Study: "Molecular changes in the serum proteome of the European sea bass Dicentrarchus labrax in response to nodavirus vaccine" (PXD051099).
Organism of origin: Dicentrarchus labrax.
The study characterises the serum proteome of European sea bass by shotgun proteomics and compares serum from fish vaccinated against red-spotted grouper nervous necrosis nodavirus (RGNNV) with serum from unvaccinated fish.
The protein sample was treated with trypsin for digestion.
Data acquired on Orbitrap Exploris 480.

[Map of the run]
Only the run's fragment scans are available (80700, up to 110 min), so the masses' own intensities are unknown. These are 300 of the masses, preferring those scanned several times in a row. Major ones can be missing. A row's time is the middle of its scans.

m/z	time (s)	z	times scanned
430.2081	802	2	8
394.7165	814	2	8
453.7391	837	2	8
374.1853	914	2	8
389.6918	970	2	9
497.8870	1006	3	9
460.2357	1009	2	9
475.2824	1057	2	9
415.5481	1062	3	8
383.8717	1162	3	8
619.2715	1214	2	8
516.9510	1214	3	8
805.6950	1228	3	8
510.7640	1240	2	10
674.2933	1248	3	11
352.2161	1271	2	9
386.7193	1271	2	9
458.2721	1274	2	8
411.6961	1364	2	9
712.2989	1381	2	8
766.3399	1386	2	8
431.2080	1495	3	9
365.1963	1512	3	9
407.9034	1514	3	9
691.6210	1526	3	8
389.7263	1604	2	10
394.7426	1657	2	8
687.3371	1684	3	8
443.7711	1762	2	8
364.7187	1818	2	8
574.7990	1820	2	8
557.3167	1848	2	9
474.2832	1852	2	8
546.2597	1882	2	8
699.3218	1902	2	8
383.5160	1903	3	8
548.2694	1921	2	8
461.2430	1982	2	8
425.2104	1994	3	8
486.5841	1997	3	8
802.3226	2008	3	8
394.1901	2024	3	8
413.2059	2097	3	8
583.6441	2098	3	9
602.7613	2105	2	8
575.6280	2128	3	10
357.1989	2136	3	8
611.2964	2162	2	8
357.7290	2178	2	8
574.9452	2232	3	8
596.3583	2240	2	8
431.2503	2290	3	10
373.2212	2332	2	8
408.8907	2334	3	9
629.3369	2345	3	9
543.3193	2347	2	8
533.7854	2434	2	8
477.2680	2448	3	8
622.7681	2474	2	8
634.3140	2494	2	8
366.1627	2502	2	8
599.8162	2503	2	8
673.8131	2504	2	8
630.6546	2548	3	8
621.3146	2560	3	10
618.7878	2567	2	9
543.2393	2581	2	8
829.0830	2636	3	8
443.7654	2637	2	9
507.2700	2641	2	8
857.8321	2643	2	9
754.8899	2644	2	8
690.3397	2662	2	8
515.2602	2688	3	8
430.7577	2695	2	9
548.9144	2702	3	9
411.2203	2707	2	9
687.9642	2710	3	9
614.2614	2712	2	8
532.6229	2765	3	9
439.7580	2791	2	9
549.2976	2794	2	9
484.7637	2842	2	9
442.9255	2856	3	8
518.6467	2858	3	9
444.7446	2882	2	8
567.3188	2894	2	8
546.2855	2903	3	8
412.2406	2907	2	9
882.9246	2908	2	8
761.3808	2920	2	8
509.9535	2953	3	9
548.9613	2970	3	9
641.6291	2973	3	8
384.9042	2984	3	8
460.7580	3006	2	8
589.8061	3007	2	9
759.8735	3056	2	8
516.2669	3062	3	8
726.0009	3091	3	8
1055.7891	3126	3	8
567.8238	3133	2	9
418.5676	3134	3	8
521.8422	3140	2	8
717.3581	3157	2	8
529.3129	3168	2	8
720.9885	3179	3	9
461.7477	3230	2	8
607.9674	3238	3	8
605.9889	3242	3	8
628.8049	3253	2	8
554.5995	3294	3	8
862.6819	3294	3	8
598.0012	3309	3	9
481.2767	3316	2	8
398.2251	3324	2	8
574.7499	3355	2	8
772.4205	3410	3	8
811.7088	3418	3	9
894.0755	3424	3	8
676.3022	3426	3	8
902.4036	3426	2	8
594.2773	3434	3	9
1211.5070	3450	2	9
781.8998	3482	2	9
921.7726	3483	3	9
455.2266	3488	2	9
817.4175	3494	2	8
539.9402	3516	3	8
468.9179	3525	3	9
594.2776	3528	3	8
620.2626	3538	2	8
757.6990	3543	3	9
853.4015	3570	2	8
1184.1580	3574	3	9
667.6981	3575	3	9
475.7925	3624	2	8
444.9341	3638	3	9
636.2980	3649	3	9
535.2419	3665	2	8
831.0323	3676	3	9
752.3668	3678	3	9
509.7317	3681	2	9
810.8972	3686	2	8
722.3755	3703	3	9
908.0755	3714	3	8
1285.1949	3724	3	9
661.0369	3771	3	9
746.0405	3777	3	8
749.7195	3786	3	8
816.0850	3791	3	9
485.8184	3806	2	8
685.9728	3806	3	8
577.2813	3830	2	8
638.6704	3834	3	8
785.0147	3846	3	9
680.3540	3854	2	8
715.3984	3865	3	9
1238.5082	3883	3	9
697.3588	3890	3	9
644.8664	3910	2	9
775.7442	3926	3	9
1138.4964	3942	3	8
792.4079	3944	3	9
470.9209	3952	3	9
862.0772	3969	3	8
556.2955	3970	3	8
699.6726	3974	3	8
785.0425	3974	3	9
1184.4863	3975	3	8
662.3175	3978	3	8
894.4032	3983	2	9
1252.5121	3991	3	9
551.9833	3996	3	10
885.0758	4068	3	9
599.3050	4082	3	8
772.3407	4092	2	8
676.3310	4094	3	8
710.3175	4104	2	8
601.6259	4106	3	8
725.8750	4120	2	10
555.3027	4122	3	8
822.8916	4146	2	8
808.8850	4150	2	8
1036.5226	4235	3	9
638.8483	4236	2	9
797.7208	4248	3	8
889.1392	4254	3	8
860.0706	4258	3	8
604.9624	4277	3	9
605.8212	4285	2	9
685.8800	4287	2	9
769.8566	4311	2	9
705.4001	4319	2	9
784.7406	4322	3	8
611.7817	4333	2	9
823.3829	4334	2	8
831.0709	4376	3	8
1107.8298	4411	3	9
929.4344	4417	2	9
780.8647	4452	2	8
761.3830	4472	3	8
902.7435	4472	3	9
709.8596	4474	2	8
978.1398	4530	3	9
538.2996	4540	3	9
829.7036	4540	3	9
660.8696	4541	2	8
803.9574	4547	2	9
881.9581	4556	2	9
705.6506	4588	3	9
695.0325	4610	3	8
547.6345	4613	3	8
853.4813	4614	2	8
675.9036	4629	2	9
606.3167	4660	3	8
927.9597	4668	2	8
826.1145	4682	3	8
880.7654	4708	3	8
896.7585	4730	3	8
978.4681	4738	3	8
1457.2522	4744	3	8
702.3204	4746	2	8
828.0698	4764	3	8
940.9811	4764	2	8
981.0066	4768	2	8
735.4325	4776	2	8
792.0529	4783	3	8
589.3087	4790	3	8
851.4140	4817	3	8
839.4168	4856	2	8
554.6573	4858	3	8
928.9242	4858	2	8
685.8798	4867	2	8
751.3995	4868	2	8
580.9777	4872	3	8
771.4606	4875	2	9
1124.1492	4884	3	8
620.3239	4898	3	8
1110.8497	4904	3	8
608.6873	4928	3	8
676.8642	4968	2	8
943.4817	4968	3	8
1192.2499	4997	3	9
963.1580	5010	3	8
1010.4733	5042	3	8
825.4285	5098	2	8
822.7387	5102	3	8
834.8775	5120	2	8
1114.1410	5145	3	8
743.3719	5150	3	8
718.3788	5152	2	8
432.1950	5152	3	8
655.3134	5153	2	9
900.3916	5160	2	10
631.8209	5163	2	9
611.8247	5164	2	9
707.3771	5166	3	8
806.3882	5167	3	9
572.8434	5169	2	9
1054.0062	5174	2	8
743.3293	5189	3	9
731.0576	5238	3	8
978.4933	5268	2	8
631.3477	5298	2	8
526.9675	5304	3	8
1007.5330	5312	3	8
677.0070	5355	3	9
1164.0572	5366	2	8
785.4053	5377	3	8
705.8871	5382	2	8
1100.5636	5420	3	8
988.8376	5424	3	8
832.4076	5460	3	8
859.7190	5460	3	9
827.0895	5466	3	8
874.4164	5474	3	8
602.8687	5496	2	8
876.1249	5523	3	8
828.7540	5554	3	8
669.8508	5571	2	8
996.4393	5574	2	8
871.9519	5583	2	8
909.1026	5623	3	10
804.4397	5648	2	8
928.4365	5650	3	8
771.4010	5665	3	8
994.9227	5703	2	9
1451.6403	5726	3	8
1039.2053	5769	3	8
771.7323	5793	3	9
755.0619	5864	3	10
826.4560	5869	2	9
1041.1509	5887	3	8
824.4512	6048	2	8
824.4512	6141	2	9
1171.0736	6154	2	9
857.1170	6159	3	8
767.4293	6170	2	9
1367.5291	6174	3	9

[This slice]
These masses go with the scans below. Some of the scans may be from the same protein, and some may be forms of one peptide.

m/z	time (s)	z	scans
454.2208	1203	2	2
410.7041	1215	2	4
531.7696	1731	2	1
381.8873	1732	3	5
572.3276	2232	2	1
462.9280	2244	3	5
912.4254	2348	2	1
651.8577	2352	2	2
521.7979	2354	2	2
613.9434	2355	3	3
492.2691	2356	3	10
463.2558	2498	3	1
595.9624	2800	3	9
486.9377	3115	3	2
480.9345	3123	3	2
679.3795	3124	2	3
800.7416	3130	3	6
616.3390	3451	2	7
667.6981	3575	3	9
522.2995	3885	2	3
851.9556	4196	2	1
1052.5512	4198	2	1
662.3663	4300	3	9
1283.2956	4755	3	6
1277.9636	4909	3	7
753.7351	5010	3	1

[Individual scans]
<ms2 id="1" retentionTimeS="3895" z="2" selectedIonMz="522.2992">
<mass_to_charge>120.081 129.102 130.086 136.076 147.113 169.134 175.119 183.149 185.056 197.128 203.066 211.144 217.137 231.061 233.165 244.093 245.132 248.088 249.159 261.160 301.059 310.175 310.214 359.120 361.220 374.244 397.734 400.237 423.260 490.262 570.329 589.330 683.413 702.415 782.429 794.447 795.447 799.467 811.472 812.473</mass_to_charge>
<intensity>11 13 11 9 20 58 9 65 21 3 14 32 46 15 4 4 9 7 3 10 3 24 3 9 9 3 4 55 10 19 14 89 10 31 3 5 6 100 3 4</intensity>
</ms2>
Ions assigned:
y1 175.119
y3 361.220
y4 490.262
y5 589.330
y6 702.415
y7 799.467
y7^2+ 400.237
b2 245.132
a2 217.137
int. PI-CO 183.149
int. PI 211.144
int. PIV 310.214
Peptide: LMPIVESVR (0.99)
Source protein: Apolipoprotein A-I (LOC127362115, A0A8P4GDQ8)

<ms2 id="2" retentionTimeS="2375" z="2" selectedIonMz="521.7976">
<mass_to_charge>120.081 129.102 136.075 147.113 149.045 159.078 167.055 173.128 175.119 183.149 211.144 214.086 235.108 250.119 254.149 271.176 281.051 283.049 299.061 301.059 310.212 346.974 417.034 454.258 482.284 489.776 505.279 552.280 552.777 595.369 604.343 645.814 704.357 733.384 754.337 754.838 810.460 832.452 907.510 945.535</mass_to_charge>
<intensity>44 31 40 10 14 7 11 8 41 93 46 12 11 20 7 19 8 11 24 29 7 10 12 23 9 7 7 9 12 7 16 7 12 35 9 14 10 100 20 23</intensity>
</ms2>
Ions assigned:
y1 147.113
y5 604.343
y6 733.384
y7 832.452
y8 945.535
b2 211.144
b3 310.212
y1-H2O 129.102
a2 183.149
Peptide: PIVESVRDK (0.99)
Source protein: Apolipoprotein A-I (LOC127362115, A0A8P4GDQ8)

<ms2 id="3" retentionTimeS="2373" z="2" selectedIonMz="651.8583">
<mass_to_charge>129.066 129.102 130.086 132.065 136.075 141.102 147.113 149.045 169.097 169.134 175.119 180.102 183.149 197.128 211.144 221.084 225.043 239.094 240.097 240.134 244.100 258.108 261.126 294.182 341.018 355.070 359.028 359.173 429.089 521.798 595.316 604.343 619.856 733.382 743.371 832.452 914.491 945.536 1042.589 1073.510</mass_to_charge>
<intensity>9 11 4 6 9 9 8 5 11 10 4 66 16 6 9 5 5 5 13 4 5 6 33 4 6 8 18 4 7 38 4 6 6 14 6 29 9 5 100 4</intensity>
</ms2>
Compared with scan 2, the neutral mass is about 260.12 Da heavier. The peaks in common include scan 2's y1, y5, y6, y7 and y8.
Ions assigned:
y1 147.113
y5 604.343
y6 733.382
y7 832.452
y8 945.536
y9 1042.589
y9^2+ 521.798
y10^2+ 595.316
b2 261.126
y1-H2O 129.102
y1-NH3 130.086
b2-CH4SO 197.128
b3-CH4SO 294.182
prec-CH4SO^2+ 619.856
int. PI-CO 183.149
int. PI 211.144
Peptide: LM(ox)PIVESVRDK (0.99)
Source protein: Apolipoprotein A-I (LOC127362115, A0A8P4GDQ8)

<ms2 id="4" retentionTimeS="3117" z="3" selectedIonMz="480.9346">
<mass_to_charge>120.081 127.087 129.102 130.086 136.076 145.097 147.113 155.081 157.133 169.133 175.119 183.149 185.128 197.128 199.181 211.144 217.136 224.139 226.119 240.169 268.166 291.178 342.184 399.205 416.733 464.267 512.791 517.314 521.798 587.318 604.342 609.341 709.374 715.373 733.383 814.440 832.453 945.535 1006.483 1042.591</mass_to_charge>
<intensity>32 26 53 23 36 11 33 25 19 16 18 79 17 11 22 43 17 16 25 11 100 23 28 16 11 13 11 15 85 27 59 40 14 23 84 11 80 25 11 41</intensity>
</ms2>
Compared with scan 2, the neutral mass is about 398.20 Da heavier. The peaks in common include that scan's y1, y5, y6, y7 and y8. Shifted by that mass: that scan's b2 to 609.341 (b6 here).
Ions assigned:
y1 147.113
y4 517.314
y5 604.342
y6 733.383
y7 832.453
y7^2+ 416.733
y8 945.535
y9 1042.591
y9^2+ 521.798
y10^2+ 587.318
b2 155.081
b3 268.166
b4 399.205
b6 609.341
y1-H2O 129.102
y1-NH3 130.086
y6-H2O 715.373
y7-H2O 814.440
y8-H2O^2+ 464.267
y9-H2O^2+ 512.791
a2 127.087
a3 240.169
int. AL-CO 157.133
int. PI-CO 183.149
int. AL 185.128
int. PI 211.144
int. LMP 342.184
Peptide: T(-h2o)ALMPIVESVRDK (0.85)
Source protein: Apolipoprotein A-I (LOC127362115, A0A8P4GDQ8)

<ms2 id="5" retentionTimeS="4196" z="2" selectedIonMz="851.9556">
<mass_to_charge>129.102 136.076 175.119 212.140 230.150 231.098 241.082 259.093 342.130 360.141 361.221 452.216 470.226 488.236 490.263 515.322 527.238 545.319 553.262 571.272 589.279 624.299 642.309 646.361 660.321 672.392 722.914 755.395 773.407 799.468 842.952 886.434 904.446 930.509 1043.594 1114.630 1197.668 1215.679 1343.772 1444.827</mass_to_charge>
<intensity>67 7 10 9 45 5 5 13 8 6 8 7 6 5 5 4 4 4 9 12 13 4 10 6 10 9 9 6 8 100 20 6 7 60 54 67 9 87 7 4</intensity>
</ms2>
Compared with scan 1, the neutral mass is about 659.31 Da heavier. Recurring here: that scan's y1, y3, y4 and y7. Shifted by that mass: that scan's b2 to 904.446 (b8 here).
Ions assigned:
y1 175.119
y3 361.221
y4 490.263
y7 799.468
y8 930.509
y9 1043.594
y10 1114.630
y11 1215.679
y12 1343.772
y12^2+ 672.392
y13 1444.827
y13^2+ 722.914
b2 259.093
b3 360.141
b4 488.236
b5 589.279
b6 660.321
b7 773.407
b8 904.446
y11-H2O 1197.668
b2-H2O 241.082
b3-H2O 342.130
b4-H2O 470.226
b5-H2O 571.272
b6-H2O 642.309
b7-H2O 755.395
b8-H2O 886.434
a2 231.098
prec-H2O^2+ 842.952
int. TK-H2O 212.140
int. TK 230.150
Peptide: EETKTALMPIVESVR (0.99)
Source protein: Apolipoprotein A-I (LOC127362115, A0A8P4GDQ8)

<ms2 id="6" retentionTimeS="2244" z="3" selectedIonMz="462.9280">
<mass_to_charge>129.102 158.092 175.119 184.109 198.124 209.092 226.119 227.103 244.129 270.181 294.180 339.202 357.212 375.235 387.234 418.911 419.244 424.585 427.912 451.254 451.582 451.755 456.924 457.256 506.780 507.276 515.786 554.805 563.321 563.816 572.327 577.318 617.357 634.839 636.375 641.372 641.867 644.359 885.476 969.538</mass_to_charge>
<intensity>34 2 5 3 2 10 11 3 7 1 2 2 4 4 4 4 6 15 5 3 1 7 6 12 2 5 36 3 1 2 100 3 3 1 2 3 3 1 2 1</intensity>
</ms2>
Ions assigned:
y1 175.119
y3 375.235
y5 617.357
y6^2+ 387.234
y7^2+ 451.755
y8^2+ 515.786
y9^2+ 572.327
y10^2+ 636.375
y10^3+ 424.585
b2 244.129
b3 357.212
b8^2+ 506.780
y1-NH3 158.092
y7-NH3 885.476
y8-NH3^2+ 507.276
y9-H2O^2+ 563.321
y9-NH3^2+ 563.816
b2-H2O 226.119
b2-NH3 227.103
b3-H2O 339.202
prec-H2O^3+ 456.924
prec-NH3^3+ 457.256
Peptide: DKLQERLESLR (0.99)
Source protein: Apolipoprotein A-I (LOC127362115, A0A8P4GDQ8)

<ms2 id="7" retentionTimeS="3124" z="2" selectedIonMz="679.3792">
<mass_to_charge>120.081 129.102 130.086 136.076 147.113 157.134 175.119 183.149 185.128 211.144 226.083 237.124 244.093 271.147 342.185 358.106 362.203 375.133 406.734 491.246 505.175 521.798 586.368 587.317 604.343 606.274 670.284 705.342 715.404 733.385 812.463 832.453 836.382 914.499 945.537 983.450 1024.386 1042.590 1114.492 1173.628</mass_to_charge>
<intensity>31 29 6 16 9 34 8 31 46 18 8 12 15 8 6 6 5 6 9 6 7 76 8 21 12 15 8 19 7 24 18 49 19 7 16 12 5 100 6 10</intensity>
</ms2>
Against scan 2, this peptide measures about 315.16 Da heavier. The peaks in common include that scan's y1, y5, y6, y7 and y8.
Ions assigned:
y1 147.113
y5 604.343
y6 733.385
y7 832.453
y8 945.537
y9 1042.590
y9^2+ 521.798
y10 1173.628
y10^2+ 587.317
b2 185.128
y1-H2O 129.102
y1-NH3 130.086
a2 157.134
int. PI-CO 183.149
int. PI 211.144
int. LMP 342.185
Peptide: ALMPIVESVRDK (0.99)
Source protein: Apolipoprotein A-I (LOC127362115, A0A8P4GDQ8)

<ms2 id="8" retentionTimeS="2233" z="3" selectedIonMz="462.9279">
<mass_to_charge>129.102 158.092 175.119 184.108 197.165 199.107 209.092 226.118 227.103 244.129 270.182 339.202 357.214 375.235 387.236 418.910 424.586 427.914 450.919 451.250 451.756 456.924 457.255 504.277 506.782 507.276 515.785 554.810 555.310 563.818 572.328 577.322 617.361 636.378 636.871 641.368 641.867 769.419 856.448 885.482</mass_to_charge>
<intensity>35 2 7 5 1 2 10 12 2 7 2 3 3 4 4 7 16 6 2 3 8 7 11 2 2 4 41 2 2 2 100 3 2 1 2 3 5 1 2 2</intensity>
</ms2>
The same precursor as scan 6 and at about the same time. The peaks in common include scan 6's y3, y5, y6^2+, y7^2+, y8^2+, y9^2+, y10^2+ and y10^3+.
Ions assigned:
y1 175.119
y3 375.235
y4 504.277
y5 617.361
y6^2+ 387.236
y7^2+ 451.756
y8^2+ 515.785
y9^2+ 572.328
y10^2+ 636.378
y10^3+ 424.586
b2 244.129
b3 357.214
y1-NH3 158.092
y7-NH3 885.482
y8-NH3^2+ 507.276
y9-NH3^2+ 563.818
b2-H2O 226.118
b2-NH3 227.103
b3-H2O 339.202
prec-H2O^3+ 456.924
prec-NH3^3+ 457.255
Peptide: DKLQERLESLR (0.99)
Source protein: Apolipoprotein A-I (LOC127362115, A0A8P4GDQ8)

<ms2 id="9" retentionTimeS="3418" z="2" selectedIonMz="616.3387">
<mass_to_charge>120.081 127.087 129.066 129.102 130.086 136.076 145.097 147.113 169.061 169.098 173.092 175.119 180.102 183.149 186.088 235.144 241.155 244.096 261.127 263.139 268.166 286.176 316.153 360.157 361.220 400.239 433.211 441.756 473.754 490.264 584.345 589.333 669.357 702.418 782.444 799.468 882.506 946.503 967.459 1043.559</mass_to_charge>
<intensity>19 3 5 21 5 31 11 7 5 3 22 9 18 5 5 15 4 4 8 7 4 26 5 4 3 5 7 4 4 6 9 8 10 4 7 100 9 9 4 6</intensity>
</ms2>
Relative to scan 1, the neutral mass is about 188.08 Da heavier. Shared peaks include that scan's y1, y3, y4, y5, y6, y7 and y7^2+. Moved by the same mass: scan 1's b2 to 433.211 (b4 here).
Ions assigned:
y1 175.119
y3 361.220
y4 490.264
y5 589.333
y6 702.418
y7 799.468
y7^2+ 400.239
y8 946.503
y8^2+ 473.754
b2 173.092
b3 286.176
b4 433.211
y7-NH3 782.444
y8-CH4SO 882.506
y8-CH4SO^2+ 441.756
b3-H2O 268.166
a2 145.097
prec-CH4SO^2+ 584.345
int. LM(ox) 261.127
int. VES 316.153
Peptide: TALM(ox)PIVESVR (0.99)
Source protein: Apolipoprotein A-I (LOC127362115, A0A8P4GDQ8)

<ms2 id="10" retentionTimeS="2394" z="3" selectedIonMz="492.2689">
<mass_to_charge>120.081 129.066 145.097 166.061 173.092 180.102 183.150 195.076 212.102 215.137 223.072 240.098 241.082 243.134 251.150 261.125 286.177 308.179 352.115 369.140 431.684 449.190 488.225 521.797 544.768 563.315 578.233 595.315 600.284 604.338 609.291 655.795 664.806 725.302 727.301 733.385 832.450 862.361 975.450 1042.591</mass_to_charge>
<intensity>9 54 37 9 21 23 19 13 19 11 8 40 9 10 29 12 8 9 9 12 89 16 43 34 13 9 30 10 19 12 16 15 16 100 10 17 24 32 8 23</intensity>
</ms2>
Compared with scan 3, this peptide measures about 172.08 Da heavier. The peaks in common include that scan's y5, y6, y7, y9, y9^2+ and y10^2+.
Ions assigned:
y5 604.338
y6 733.385
y7 832.450
y9 1042.591
y9^2+ 521.797
y10^2+ 595.315
b2 173.092
b3 286.177
y10-CH4SO^2+ 563.315
a2 145.097
Peptide: TALM(ox)PIVESVRDK (0.99)
Source protein: Apolipoprotein A-I (LOC127362115, A0A8P4GDQ8)
Probably co-isolated: EQEILHFEC(cam)NR, 3+, precursor 492.23. Ions: y3 449.190, y4 578.233, y5 725.302, y6 862.361, y7 975.450

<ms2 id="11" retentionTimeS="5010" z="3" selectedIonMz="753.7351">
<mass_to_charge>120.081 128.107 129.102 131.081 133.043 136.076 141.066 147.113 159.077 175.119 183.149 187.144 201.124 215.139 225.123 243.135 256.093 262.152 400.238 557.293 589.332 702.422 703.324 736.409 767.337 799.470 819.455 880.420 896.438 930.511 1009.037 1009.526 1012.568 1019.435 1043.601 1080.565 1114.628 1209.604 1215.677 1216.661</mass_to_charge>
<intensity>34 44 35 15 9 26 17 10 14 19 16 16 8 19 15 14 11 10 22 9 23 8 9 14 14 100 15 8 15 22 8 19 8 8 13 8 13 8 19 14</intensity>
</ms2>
Relative to scan 5, this peptide measures about 556.29 Da heavier. Recurring here: that scan's y1, y7, y8, y9, y10 and y11.
Ions assigned:
y1 175.119
y5 589.332
y6 702.422
y7 799.470
y7^2+ 400.238
y8 930.511
y9 1043.601
y10 1114.628
y11 1215.677
y18^2+ 1009.037
b2 243.135
b5 557.293
b2-H2O 225.123
a1 128.107
a2 215.139
Peptide: (ac)-ISTNVEETKTALMPIVESVR (0.85)
Source protein: Apolipoprotein A-I (LOC127362115, A0A8P4GDQ8)

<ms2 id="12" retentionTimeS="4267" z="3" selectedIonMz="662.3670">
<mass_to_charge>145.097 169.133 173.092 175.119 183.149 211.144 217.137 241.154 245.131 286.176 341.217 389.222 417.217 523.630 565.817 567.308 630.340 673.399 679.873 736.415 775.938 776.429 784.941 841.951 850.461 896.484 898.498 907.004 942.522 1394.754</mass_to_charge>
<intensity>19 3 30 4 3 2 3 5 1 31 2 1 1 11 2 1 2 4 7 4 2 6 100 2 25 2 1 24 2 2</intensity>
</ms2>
Relative to scan 10, this peptide measures about 510.29 Da heavier. Shared peaks include that scan's b2 and b3. Shifted by that mass, divided by the ion's charge: scan 10's y10^2+ to 850.461 (y14^2+ here).
Ions assigned:
y1 175.119
y5 673.399
y9^2+ 565.817
y10^2+ 630.340
y11^2+ 679.873
y12^2+ 736.415
y13^2+ 784.941
y14^2+ 850.461
y14^3+ 567.308
y15^2+ 907.004
y16^2+ 942.522
b2 173.092
b3 286.176
b4 417.217
y13-H2O^2+ 775.938
y13-NH3^2+ 776.429
y14-NH3^2+ 841.951
y15-NH3^2+ 898.498
a2 145.097
a4 389.222
int. PI-CO 183.149
int. PI 211.144
int. LM-CO 217.137
int. LM 245.131
Peptide: TALMPIVESVRDKLQER (0.99)
Source protein: Apolipoprotein A-I (LOC127362115, A0A8P4GDQ8)

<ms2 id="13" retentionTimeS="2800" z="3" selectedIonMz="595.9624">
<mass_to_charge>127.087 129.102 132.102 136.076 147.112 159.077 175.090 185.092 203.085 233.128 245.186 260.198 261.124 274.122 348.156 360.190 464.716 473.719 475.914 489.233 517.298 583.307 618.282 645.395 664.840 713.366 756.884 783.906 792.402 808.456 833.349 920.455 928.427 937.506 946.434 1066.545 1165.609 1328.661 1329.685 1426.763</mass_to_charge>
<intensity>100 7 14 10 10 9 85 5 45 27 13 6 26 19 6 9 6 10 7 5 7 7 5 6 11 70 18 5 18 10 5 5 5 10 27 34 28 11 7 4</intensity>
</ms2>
Ions assigned:
y1 147.112
y2 260.198
y4 517.298
y5 645.395
y6 808.456
y7 937.506
y8 1066.545
y9 1165.609
y9^2+ 583.307
y10 1328.661
y10^2+ 664.840
y11^2+ 713.366
y12^2+ 756.884
y13^2+ 792.402
b2 203.085
b3 274.122
y1-H2O 129.102
a2 175.090
int. AS 159.077
int. SP 185.092
int. PY-CO 233.128
int. PY 261.124
int. SPY 348.156
int. PYV 360.190
int. PYVE 489.233
immonium Y 136.076
Peptide: AMASPYVEEYKEQLK (0.99)
Source protein: Apolipoprotein A-I (LOC127362115, A0A8P4GDQ8)

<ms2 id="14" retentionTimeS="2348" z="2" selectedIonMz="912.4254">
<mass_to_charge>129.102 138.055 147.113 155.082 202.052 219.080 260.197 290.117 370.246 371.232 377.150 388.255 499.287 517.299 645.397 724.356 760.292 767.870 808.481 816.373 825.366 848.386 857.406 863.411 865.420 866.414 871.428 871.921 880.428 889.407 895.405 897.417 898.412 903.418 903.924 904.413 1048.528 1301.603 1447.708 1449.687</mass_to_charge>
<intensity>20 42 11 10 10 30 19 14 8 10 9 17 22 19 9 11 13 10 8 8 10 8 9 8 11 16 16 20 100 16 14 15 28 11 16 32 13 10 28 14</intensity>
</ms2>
Against scan 13, the neutral mass is about 37.97 Da heavier. The peaks in common include scan 13's y1, y2, y4 and y5.
Ions assigned:
y1 147.113
y2 260.197
y3 388.255
y4 517.299
y5 645.397
y11 1447.708
y11^2+ 724.356
y12^2+ 767.870
b2 219.080
b3 290.117
b4 377.150
y1-H2O 129.102
y3-H2O 370.246
y3-NH3 371.232
y4-H2O 499.287
b2-CH4SO 155.082
prec-CH4SO^2+ 880.428
prec-H2O^2+ 903.418
prec-NH3^2+ 903.924
Peptide: AM(ox)ASPYVEEYKEQLK and a sodium ion in place of a proton (+21.982 Da), position not fixed by the fragments (0.90)
Source protein: Apolipoprotein A-I (LOC127362115, A0A8P4GDQ8)

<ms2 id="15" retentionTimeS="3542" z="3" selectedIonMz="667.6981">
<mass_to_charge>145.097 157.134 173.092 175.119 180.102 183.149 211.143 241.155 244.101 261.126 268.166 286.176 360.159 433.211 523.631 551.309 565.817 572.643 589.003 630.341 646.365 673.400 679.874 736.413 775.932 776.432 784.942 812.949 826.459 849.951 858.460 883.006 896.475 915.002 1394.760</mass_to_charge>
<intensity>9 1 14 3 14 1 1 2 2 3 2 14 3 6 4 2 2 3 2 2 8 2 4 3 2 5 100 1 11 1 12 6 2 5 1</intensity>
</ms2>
Relative to scan 12, the neutral mass is about 15.99 Da heavier. The peaks in common include that scan's b3, y1, y5, y9^2+, y10^2+, y11^2+, y12^2+ and y13^2+. Moved by the same mass, divided by the ion's charge: that scan's b4 to 433.211, y14^2+ to 858.460, y14^3+ to 572.643, y15^2+ to 915.002.
Ions assigned:
y1 175.119
y5 673.400
y9^2+ 565.817
y10^2+ 630.341
y11^2+ 679.874
y12^2+ 736.413
y13^2+ 784.942
y14^2+ 858.460
y14^3+ 572.643
y15^2+ 915.002
b2 173.092
b3 286.176
b4 433.211
y13-H2O^2+ 775.932
y14-CH4SO^2+ 826.459
y14-NH3^2+ 849.951
y15-CH4SO^2+ 883.006
b3-H2O 268.166
b14-H2O^2+ 776.432
a2 145.097
prec-CH4SO^3+ 646.365
int. PI-CO 183.149
int. PI 211.143
int. LM(ox) 261.126
Peptide: TALM(ox)PIVESVRDKLQER (0.99)
Source protein: Apolipoprotein A-I (LOC127362115, A0A8P4GDQ8)

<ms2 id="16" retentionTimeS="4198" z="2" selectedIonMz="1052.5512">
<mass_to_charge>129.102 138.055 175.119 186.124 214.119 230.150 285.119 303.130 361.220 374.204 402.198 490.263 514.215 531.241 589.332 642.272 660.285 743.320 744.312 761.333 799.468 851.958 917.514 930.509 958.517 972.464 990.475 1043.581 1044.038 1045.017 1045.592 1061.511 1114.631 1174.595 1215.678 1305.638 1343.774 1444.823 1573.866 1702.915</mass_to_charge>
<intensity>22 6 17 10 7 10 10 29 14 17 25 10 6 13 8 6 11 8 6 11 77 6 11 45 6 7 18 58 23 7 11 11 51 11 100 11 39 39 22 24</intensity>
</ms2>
Relative to scan 5, this peptide measures about 401.19 Da heavier. Shared peaks include that scan's y3, y4, y7, y8, y10, y11, y12 and y13. Shifted by that mass: scan 5's b2 to 660.285 (b6 here), b3 to 761.333 (b7 here), b5 to 990.475 (b9 here), b6 to 1061.511 (b10 here), b7 to 1174.595 (b11 here).
Ions assigned:
y1 175.119
y3 361.220
y4 490.263
y5 589.332
y7 799.468
y8 930.509
y10 1114.631
y11 1215.678
y12 1343.774
y13 1444.823
y14 1573.866
y15 1702.915
y15^2+ 851.958
y17^2+ 958.517
b3 303.130
b4 402.198
b5 531.241
b6 660.285
b7 761.333
b9 990.475
b10 1061.511
b11 1174.595
b12 1305.638
b3-H2O 285.119
b5-NH3 514.215
b6-H2O 642.272
b7-H2O 743.320
b7-NH3 744.312
b9-H2O 972.464
a4 374.204
prec-NH3^2+ 1044.038
int. NV-CO 186.124
int. NV 214.119
int. TK 230.150
Peptide: STNVEETKTALMPIVESVR (0.99)
Source protein: Apolipoprotein A-I (LOC127362115, A0A8P4GDQ8)

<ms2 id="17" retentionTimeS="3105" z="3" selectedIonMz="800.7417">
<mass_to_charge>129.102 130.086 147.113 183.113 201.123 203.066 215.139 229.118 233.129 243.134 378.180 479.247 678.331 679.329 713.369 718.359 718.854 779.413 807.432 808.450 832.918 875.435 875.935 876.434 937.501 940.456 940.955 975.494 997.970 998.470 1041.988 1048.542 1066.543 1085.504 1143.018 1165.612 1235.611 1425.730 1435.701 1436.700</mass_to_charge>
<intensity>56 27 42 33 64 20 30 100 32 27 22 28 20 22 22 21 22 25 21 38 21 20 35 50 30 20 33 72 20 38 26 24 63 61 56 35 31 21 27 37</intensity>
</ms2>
Relative to scan 13, this peptide measures about 614.34 Da heavier. The peaks in common include scan 13's y1, y6, y7, y8, y9 and y11^2+.
Ions assigned:
y1 147.113
y6 808.450
y7 937.501
y8 1066.543
y9 1165.612
y11 1425.730
y11^2+ 713.369
b2 243.134
b9 975.494
b11 1235.611
y1-H2O 129.102
y1-NH3 130.086
b9-H2O^2+ 479.247
b17-NH3^2+ 998.470
a2 215.139
prec-CH4SO^3+ 779.413
Peptide: LESLRAM(ox)ASPYVEEYKEQLK (0.90)
Source protein: Apolipoprotein A-I (LOC127362115, A0A8P4GDQ8)

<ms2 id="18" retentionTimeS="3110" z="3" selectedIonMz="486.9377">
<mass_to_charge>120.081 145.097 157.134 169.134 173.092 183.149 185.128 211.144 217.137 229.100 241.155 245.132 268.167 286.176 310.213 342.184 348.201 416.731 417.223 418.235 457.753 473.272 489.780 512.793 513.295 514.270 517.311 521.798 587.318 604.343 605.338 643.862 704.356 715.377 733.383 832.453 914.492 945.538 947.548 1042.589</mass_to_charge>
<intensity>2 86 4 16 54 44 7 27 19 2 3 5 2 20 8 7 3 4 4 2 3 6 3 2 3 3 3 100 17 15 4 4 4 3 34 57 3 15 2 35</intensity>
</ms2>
Relative to scan 10, the neutral mass is about 15.99 Da lighter. The peaks in common include that scan's b2, b3, y5, y6, y7, y9 and y9^2+. Shifted by that mass, divided by the ion's charge: scan 10's y10^2+ to 587.318.
Ions assigned:
y4 517.311
y5 604.343
y6 733.383
y7 832.453
y7^2+ 416.731
y8 945.538
y8^2+ 473.272
y9 1042.589
y9^2+ 521.798
y10^2+ 587.318
y11^2+ 643.862
b2 173.092
b3 286.176
b5 514.270
y6-H2O 715.377
y9-H2O^2+ 512.793
b3-H2O 268.167
a2 145.097
int. AL-CO 157.134
int. PI-CO 183.149
int. AL 185.128
int. PI 211.144
int. LM-CO 217.137
int. MP 229.100
int. LM 245.132
int. PIV 310.213
int. LMP 342.184
Peptide: TALMPIVESVRDK (0.99)
Source protein: Apolipoprotein A-I (LOC127362115, A0A8P4GDQ8)

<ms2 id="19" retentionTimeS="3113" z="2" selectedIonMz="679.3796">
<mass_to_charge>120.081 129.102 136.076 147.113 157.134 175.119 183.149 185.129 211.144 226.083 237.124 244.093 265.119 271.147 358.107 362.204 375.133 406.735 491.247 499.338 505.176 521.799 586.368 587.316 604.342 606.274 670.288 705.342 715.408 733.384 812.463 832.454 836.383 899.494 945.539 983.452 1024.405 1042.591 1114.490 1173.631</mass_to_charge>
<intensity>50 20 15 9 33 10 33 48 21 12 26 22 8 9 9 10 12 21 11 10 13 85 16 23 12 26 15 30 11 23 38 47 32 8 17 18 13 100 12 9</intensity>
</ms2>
Same precursor as scan 7 and at about the same time. Shared peaks include scan 7's y5, y6, y7, y8, y9, y9^2+, y10 and y10^2+.
Ions assigned:
y1 147.113
y5 604.342
y6 733.384
y7 832.454
y8 945.539
y9 1042.591
y9^2+ 521.799
y10 1173.631
y10^2+ 587.316
b2 185.129
y1-H2O 129.102
a2 157.134
int. PI-CO 183.149
int. PI 211.144
Peptide: ALMPIVESVRDK (0.99)
Source protein: Apolipoprotein A-I (LOC127362115, A0A8P4GDQ8)

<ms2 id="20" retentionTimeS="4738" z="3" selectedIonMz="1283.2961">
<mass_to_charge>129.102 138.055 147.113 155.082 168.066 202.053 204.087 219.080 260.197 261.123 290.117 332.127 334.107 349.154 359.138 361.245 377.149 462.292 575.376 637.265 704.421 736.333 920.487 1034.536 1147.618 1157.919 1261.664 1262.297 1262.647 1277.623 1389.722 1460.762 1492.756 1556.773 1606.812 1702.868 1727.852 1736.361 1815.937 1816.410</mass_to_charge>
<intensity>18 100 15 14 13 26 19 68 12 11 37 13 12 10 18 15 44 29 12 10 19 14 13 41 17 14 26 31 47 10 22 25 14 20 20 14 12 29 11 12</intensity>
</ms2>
Relative to scan 14, this peptide measures about 2024.03 Da heavier. Shared peaks include that scan's b2, b3, b4, y1 and y2. Shifted by that mass, divided by the ion's charge: scan 14's y11^2+ to 1736.361 (y29^2+ here).
Ions assigned:
y1 147.113
y2 260.197
y3 361.245
y4 462.292
y5 575.376
y6 704.421
y8 920.487
y9 1034.536
y10 1147.618
y11 1261.664
y12 1389.722
y13 1460.762
y15 1702.868
y26^2+ 1556.773
y29^2+ 1736.361
b2 219.080
b3 290.117
b4 377.149
b6 637.265
b7 736.333
y1-H2O 129.102
y29-NH3^2+ 1727.852
b2-CH4SO 155.082
b4-H2O 359.138
a4 349.154
prec-NH3^3+ 1277.623
int. PY 261.123
Peptide: AM(ox)ASPYVEEYKEQLKQAYNQAQNINTDEITTLK (0.99)
Source protein: Apolipoprotein A-I (LOC127362115, A0A8P4GDQ8)

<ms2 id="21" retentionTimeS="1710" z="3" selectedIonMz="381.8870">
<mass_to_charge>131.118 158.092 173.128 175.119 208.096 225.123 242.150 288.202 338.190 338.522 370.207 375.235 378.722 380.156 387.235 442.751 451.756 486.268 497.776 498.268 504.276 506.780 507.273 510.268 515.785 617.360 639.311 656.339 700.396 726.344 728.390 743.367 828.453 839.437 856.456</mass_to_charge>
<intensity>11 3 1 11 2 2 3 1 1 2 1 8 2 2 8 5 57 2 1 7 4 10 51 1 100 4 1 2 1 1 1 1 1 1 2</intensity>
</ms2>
Relative to scan 8, this peptide measures about 243.12 Da lighter. The peaks in common include scan 8's y1, y3, y4, y5, y6^2+, y7^2+ and y8^2+.
Ions assigned:
y1 175.119
y2 288.202
y3 375.235
y4 504.276
y5 617.360
y6^2+ 387.235
y7^2+ 451.756
y8^2+ 515.785
b2 242.150
b7 856.456
y1-NH3 158.092
y4-H2O 486.268
y6-NH3^2+ 378.722
y7-H2O^2+ 442.751
y8-H2O^2+ 506.780
y8-NH3^2+ 507.273
b2-NH3 225.123
b4-NH3 510.268
a7 828.453
Peptide: LQERLESLR (0.99)
Source protein: Apolipoprotein A-I (LOC127362115, A0A8P4GDQ8)

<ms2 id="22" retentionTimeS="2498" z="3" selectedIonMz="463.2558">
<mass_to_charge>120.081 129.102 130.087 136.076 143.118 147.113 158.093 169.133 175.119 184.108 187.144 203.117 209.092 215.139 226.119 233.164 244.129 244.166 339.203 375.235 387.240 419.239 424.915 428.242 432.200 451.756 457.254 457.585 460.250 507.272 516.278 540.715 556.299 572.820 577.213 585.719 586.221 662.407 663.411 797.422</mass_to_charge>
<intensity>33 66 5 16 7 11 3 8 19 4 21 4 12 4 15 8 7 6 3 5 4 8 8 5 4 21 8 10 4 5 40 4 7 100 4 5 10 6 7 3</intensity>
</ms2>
Relative to scan 6, this peptide measures about 0.98 Da heavier. Shared peaks include that scan's b2, y1, y3, y6^2+ and y7^2+. Moved by the same mass, divided by the ion's charge: scan 6's b8^2+ to 507.272, y8^2+ to 516.278, y9^2+ to 572.820, y10^3+ to 424.915.
Ions assigned:
y1 175.119
y3 375.235
y6^2+ 387.240
y7^2+ 451.756
y8^2+ 516.278
y9^2+ 572.820
y10^3+ 424.915
b2 244.129
b8^2+ 507.272
y1-NH3 158.093
b2-H2O 226.119
b3-H2O 339.203
prec-H2O^3+ 457.254
prec-NH3^3+ 457.585
Peptide: DKLQ(deam)ERLESLR (0.99)
Source protein: Apolipoprotein A-I (LOC127362115, A0A8P4GDQ8)

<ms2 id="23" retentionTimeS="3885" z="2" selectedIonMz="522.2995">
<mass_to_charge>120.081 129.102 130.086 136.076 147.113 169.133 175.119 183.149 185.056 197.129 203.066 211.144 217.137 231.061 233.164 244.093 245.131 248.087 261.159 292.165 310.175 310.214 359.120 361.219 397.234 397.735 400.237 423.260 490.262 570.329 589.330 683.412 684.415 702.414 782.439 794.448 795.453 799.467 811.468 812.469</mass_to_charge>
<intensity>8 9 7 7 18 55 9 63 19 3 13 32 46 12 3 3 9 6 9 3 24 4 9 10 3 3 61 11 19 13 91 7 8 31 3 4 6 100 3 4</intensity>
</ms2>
Same precursor as scan 1 and at about the same time. The peaks in common include scan 1's b2, y1, y3, y4, y5, y6, y7 and y7^2+.
Ions assigned:
y1 175.119
y3 361.219
y4 490.262
y5 589.330
y6 702.414
y7 799.467
y7^2+ 400.237
b2 245.131
y7-NH3 782.439
a2 217.137
int. PI-CO 183.149
int. PI 211.144
int. PIV 310.214
Peptide: LMPIVESVR (0.99)
Source protein: Apolipoprotein A-I (LOC127362115, A0A8P4GDQ8)

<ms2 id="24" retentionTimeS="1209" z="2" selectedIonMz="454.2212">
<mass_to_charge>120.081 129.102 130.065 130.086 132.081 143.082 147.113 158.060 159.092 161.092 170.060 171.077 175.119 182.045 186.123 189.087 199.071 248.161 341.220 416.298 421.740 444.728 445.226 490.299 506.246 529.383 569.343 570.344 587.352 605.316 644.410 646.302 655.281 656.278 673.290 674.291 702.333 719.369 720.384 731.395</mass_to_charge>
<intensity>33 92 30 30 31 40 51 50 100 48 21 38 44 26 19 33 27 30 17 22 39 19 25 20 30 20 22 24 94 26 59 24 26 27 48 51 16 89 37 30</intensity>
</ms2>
Compared with scan 16, this peptide measures about 1196.66 Da lighter. Shifted by that mass: that scan's y12 to 147.113 (y1 here), y13 to 248.161 (y2 here), y15 to 506.246 (y4 here).
Ions assigned:
y1 147.113
y2 248.161
y4 506.246
y5 605.316
b2 189.087
y1-H2O 129.102
y1-NH3 130.086
y6-NH3 702.333
b2-H2O 171.077
a2 161.092
Peptide: STNVEETK (0.99)
Source protein: Apolipoprotein A-I (LOC127362115, A0A8P4GDQ8)

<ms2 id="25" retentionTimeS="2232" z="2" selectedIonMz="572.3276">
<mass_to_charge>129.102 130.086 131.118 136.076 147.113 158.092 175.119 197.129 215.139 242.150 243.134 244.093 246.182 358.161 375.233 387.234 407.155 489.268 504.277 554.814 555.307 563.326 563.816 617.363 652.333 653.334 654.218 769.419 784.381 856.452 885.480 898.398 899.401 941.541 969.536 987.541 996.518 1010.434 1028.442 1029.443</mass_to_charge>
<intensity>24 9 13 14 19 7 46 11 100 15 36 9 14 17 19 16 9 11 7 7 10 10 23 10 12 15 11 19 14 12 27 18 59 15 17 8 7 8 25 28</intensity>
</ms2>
Same neutral mass as scan 21, in a different charge state, but 9 min later. Shared peaks include scan 21's b2, b7, y1, y3, y4, y5 and y6^2+.
Ions assigned:
y1 175.119
y3 375.233
y4 504.277
y5 617.363
y6^2+ 387.234
b2 242.150
b6 769.419
b7 856.452
b8 969.536
y1-NH3 158.092
y7-NH3 885.480
a8 941.541
prec-H2O^2+ 563.326
prec-NH3^2+ 563.816
Peptide: LQERLESLR (0.99)
Source protein: Apolipoprotein A-I (LOC127362115, A0A8P4GDQ8)

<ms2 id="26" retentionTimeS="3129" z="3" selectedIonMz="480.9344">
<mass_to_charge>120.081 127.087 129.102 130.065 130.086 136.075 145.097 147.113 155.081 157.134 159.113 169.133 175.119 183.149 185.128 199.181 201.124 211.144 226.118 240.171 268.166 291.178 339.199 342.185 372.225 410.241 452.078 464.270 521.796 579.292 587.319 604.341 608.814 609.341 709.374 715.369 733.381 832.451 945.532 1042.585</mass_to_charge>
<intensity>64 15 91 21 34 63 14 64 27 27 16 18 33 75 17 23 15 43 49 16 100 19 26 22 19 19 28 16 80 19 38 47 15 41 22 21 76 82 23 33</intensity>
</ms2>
Same precursor as scan 4 and at about the same time. Shared peaks include that scan's y1, y5, y6, y7, y8, y9, y9^2+ and y10^2+.
Ions assigned:
y1 147.113
y5 604.341
y6 733.381
y7 832.451
y8 945.532
y9 1042.585
y9^2+ 521.796
y10^2+ 587.319
b2 155.081
b3 268.166
b6 609.341
y1-H2O 129.102
y1-NH3 130.086
y6-H2O 715.369
y8-H2O^2+ 464.270
a2 127.087
a3 240.171
int. AL-CO 157.134
int. PI-CO 183.149
int. AL 185.128
int. PI 211.144
int. LMP 342.185
Peptide: T(-h2o)ALMPIVESVRDK (0.85)
Source protein: Apolipoprotein A-I (LOC127362115, A0A8P4GDQ8)

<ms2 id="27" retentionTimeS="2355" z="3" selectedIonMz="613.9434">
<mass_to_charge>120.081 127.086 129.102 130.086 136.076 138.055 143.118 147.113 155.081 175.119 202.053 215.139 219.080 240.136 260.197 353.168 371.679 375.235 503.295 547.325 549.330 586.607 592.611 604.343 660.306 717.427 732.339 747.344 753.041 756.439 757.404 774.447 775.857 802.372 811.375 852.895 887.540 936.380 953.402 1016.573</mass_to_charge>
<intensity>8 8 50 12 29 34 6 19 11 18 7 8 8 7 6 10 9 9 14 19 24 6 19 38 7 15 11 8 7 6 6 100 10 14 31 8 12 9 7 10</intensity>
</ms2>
Ions assigned:
y1 147.113
y2 260.197
y11^2+ 732.339
y12^2+ 775.857
y13^2+ 811.375
b2 219.080
y1-H2O 129.102
y1-NH3 130.086
y13-H2O^2+ 802.372
b2-CH4SO 155.081
prec-CH4SO^3+ 592.611
immonium Y 136.076
Peptide: AM(ox)ASPYVEEYKEQLK, carrying a calcium ion in place of two protons (+37.947 Da) at an undetermined site (0.40)
Source protein: Apolipoprotein A-I (LOC127362115, A0A8P4GDQ8), if the peptide is right

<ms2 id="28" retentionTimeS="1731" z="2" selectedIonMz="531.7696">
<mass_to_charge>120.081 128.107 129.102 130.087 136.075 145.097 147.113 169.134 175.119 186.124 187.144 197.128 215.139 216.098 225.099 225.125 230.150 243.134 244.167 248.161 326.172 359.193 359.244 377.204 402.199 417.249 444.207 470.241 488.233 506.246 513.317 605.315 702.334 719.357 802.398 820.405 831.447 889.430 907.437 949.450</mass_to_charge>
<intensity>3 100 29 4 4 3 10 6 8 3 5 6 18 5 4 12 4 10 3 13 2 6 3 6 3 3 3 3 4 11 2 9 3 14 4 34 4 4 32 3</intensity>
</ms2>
Compared with scan 24, the neutral mass is about 155.10 Da heavier. Shared peaks include that scan's y1, y2, y4 and y5.
Ions assigned:
y1 147.113
y2 248.161
y3 377.204
y4 506.246
y5 605.315
y6 719.357
y7 820.405
y8 907.437
b2 243.134
y1-H2O 129.102
y1-NH3 130.087
y2-H2O 230.150
y3-H2O 359.193
y4-H2O 488.233
y6-NH3 702.334
y7-H2O 802.398
y8-H2O 889.430
b2-H2O 225.125
b3-H2O 326.172
a1 128.107
a2 215.139
int. TN 216.098
int. STNV 402.199
int. TNVE 444.207
Peptide: (ac)-ISTNVEETK (0.85)
Source protein: Apolipoprotein A-I (LOC127362115, A0A8P4GDQ8)

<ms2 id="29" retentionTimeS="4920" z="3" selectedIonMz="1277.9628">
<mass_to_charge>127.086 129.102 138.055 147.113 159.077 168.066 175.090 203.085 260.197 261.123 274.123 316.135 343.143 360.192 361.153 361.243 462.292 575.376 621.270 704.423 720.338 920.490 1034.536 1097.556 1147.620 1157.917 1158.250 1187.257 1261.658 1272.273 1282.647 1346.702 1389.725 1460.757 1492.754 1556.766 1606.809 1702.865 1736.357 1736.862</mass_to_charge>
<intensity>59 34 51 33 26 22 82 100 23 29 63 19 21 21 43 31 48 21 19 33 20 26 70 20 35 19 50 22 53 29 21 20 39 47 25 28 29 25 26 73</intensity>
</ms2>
Relative to scan 20, this peptide measures about 16.00 Da lighter. Shared peaks include that scan's y9, y10, y11, y12, y13, y15, y26^2+ and y29^2+. Moved by the same mass: scan 20's b2 to 203.085, b3 to 274.123, b4 to 361.153, b6 to 621.270, b7 to 720.338.
Ions assigned:
y1 147.113
y2 260.197
y3 361.243
y4 462.292
y5 575.376
y6 704.423
y8 920.490
y9 1034.536
y10 1147.620
y11 1261.658
y12 1389.725
y13 1460.757
y15 1702.865
y26^2+ 1556.766
y29^2+ 1736.357
b2 203.085
b3 274.123
b4 361.153
b6 621.270
b7 720.338
y1-H2O 129.102
b4-H2O 343.143
a2 175.090
int. AS 159.077
int. PY 261.123
int. PYV 360.192
y29^2+ M+1 1736.862
Peptide: AMASPYVEEYKEQLKQAYNQAQNINTDEITTLK (0.99)
Source protein: Apolipoprotein A-I (LOC127362115, A0A8P4GDQ8)

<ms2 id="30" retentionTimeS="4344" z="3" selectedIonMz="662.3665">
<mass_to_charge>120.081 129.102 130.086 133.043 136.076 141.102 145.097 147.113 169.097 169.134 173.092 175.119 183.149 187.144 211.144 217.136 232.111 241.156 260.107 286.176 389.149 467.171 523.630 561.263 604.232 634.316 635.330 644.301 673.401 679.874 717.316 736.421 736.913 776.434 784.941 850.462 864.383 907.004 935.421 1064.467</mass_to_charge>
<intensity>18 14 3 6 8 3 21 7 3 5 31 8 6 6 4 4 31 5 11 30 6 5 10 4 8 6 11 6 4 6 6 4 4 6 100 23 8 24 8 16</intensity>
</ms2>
The same precursor as scan 12. The peaks in common include scan 12's b3, y1, y5, y11^2+, y12^2+, y13^2+, y14^2+ and y15^2+.
Ions assigned:
y1 175.119
y5 673.401
y11^2+ 679.874
y12^2+ 736.421
y13^2+ 784.941
y14^2+ 850.462
y15^2+ 907.004
b2 173.092
b3 286.176
y13-NH3^2+ 776.434
a2 145.097
int. PI-CO 183.149
int. PI 211.144
Peptide: TALMPIVESVRDKLQER (0.90)
Source protein: Apolipoprotein A-I (LOC127362115, A0A8P4GDQ8)

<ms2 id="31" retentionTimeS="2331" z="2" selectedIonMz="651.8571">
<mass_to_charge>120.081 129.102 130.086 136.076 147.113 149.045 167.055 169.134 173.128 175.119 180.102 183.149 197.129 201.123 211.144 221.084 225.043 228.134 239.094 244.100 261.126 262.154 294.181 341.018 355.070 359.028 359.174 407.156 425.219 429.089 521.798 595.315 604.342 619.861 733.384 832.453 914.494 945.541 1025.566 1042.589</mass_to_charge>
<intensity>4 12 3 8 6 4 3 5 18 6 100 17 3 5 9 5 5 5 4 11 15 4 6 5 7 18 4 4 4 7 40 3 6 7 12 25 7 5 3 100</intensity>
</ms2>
Same precursor as scan 3. Shared peaks include scan 3's y1, y5, y6, y7, y8, y9, y9^2+ and y10^2+.
Ions assigned:
y1 147.113
y5 604.342
y6 733.384
y7 832.453
y8 945.541
y9 1042.589
y9^2+ 521.798
y10^2+ 595.315
b2 261.126
y1-H2O 129.102
y1-NH3 130.086
y9-NH3 1025.566
b2-CH4SO 197.129
b3-CH4SO 294.181
prec-CH4SO^2+ 619.861
int. PI-CO 183.149
int. PI 211.144
Peptide: LM(ox)PIVESVRDK (0.99)
Source protein: Apolipoprotein A-I (LOC127362115, A0A8P4GDQ8)

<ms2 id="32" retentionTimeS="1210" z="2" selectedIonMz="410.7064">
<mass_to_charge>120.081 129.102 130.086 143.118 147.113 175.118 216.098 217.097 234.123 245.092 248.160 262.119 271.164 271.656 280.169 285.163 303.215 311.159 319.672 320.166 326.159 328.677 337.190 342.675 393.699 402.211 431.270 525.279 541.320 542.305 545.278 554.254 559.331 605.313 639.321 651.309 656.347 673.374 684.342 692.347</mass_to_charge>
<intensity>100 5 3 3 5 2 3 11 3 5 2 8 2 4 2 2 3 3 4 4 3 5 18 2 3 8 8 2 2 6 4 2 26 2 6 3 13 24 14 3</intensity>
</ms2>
Ions assigned:
y1 147.113
y2 248.160
y5 605.313
b2 216.098
y1-H2O 129.102
y1-NH3 130.086
Peptide: TNVEETK (0.40)
Source protein: Apolipoprotein A-I (LOC127362115, A0A8P4GDQ8), if the peptide is right

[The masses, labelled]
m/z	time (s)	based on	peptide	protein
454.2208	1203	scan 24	STNVEETK	Apolipoprotein A-I (A0A8P4GDQ8)
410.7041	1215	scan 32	TNVEETK (only a guess)	Apolipoprotein A-I (A0A8P4GDQ8), if the peptide is right
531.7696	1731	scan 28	(ac)-ISTNVEETK	Apolipoprotein A-I (A0A8P4GDQ8)
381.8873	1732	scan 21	LQERLESLR	Apolipoprotein A-I (A0A8P4GDQ8)
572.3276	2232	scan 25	LQERLESLR	Apolipoprotein A-I (A0A8P4GDQ8)
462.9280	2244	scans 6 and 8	DKLQERLESLR	Apolipoprotein A-I (A0A8P4GDQ8)
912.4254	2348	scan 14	AM(ox)ASPYVEEYKEQLK with a sodium ion in place of a proton (+21.982 Da) (unlocalised)	Apolipoprotein A-I (A0A8P4GDQ8)
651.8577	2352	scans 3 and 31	LM(ox)PIVESVRDK	Apolipoprotein A-I (A0A8P4GDQ8)
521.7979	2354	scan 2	PIVESVRDK	Apolipoprotein A-I (A0A8P4GDQ8)
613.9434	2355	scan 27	AM(ox)ASPYVEEYKEQLK, carrying a calcium ion in place of two protons (+37.947 Da) at an undetermined site (only a guess)	Apolipoprotein A-I (A0A8P4GDQ8), if the peptide is right
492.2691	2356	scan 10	TALM(ox)PIVESVRDK	Apolipoprotein A-I (A0A8P4GDQ8)
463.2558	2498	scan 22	DKLQ(deam)ERLESLR	Apolipoprotein A-I (A0A8P4GDQ8)
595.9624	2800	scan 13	AMASPYVEEYKEQLK	Apolipoprotein A-I (A0A8P4GDQ8)
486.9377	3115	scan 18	TALMPIVESVRDK	Apolipoprotein A-I (A0A8P4GDQ8)
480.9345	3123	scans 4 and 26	T(-h2o)ALMPIVESVRDK	Apolipoprotein A-I (A0A8P4GDQ8)
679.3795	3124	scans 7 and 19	ALMPIVESVRDK	Apolipoprotein A-I (A0A8P4GDQ8)
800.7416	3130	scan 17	LESLRAM(ox)ASPYVEEYKEQLK	Apolipoprotein A-I (A0A8P4GDQ8)
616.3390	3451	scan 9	TALM(ox)PIVESVR	Apolipoprotein A-I (A0A8P4GDQ8)
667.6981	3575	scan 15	TALM(ox)PIVESVRDKLQER	Apolipoprotein A-I (A0A8P4GDQ8)
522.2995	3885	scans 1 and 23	LMPIVESVR	Apolipoprotein A-I (A0A8P4GDQ8)
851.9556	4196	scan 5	EETKTALMPIVESVR	Apolipoprotein A-I (A0A8P4GDQ8)
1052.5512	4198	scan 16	STNVEETKTALMPIVESVR	Apolipoprotein A-I (A0A8P4GDQ8)
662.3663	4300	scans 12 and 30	TALMPIVESVRDKLQER	Apolipoprotein A-I (A0A8P4GDQ8)
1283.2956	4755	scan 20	AM(ox)ASPYVEEYKEQLKQAYNQAQNINTDEITTLK	Apolipoprotein A-I (A0A8P4GDQ8)
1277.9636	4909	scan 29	AMASPYVEEYKEQLKQAYNQAQNINTDEITTLK	Apolipoprotein A-I (A0A8P4GDQ8)
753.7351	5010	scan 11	(ac)-ISTNVEETKTALMPIVESVR	Apolipoprotein A-I (A0A8P4GDQ8)

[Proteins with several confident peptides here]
- Scans 1, 2, 3, 4, 5, 6, 7, 8, 9, 10, 11, 12, 13, 14, 15, 16, 17, 18, 19, 20, 21, 22, 23, 24, 25, 26, 28, 29, 30 and 31: 17 peptides of Apolipoprotein A-I (LOC127362115, A0A8P4GDQ8). These scans cover residues 172-235 of its 263 residues. Scans 27 and 32 may belong here too.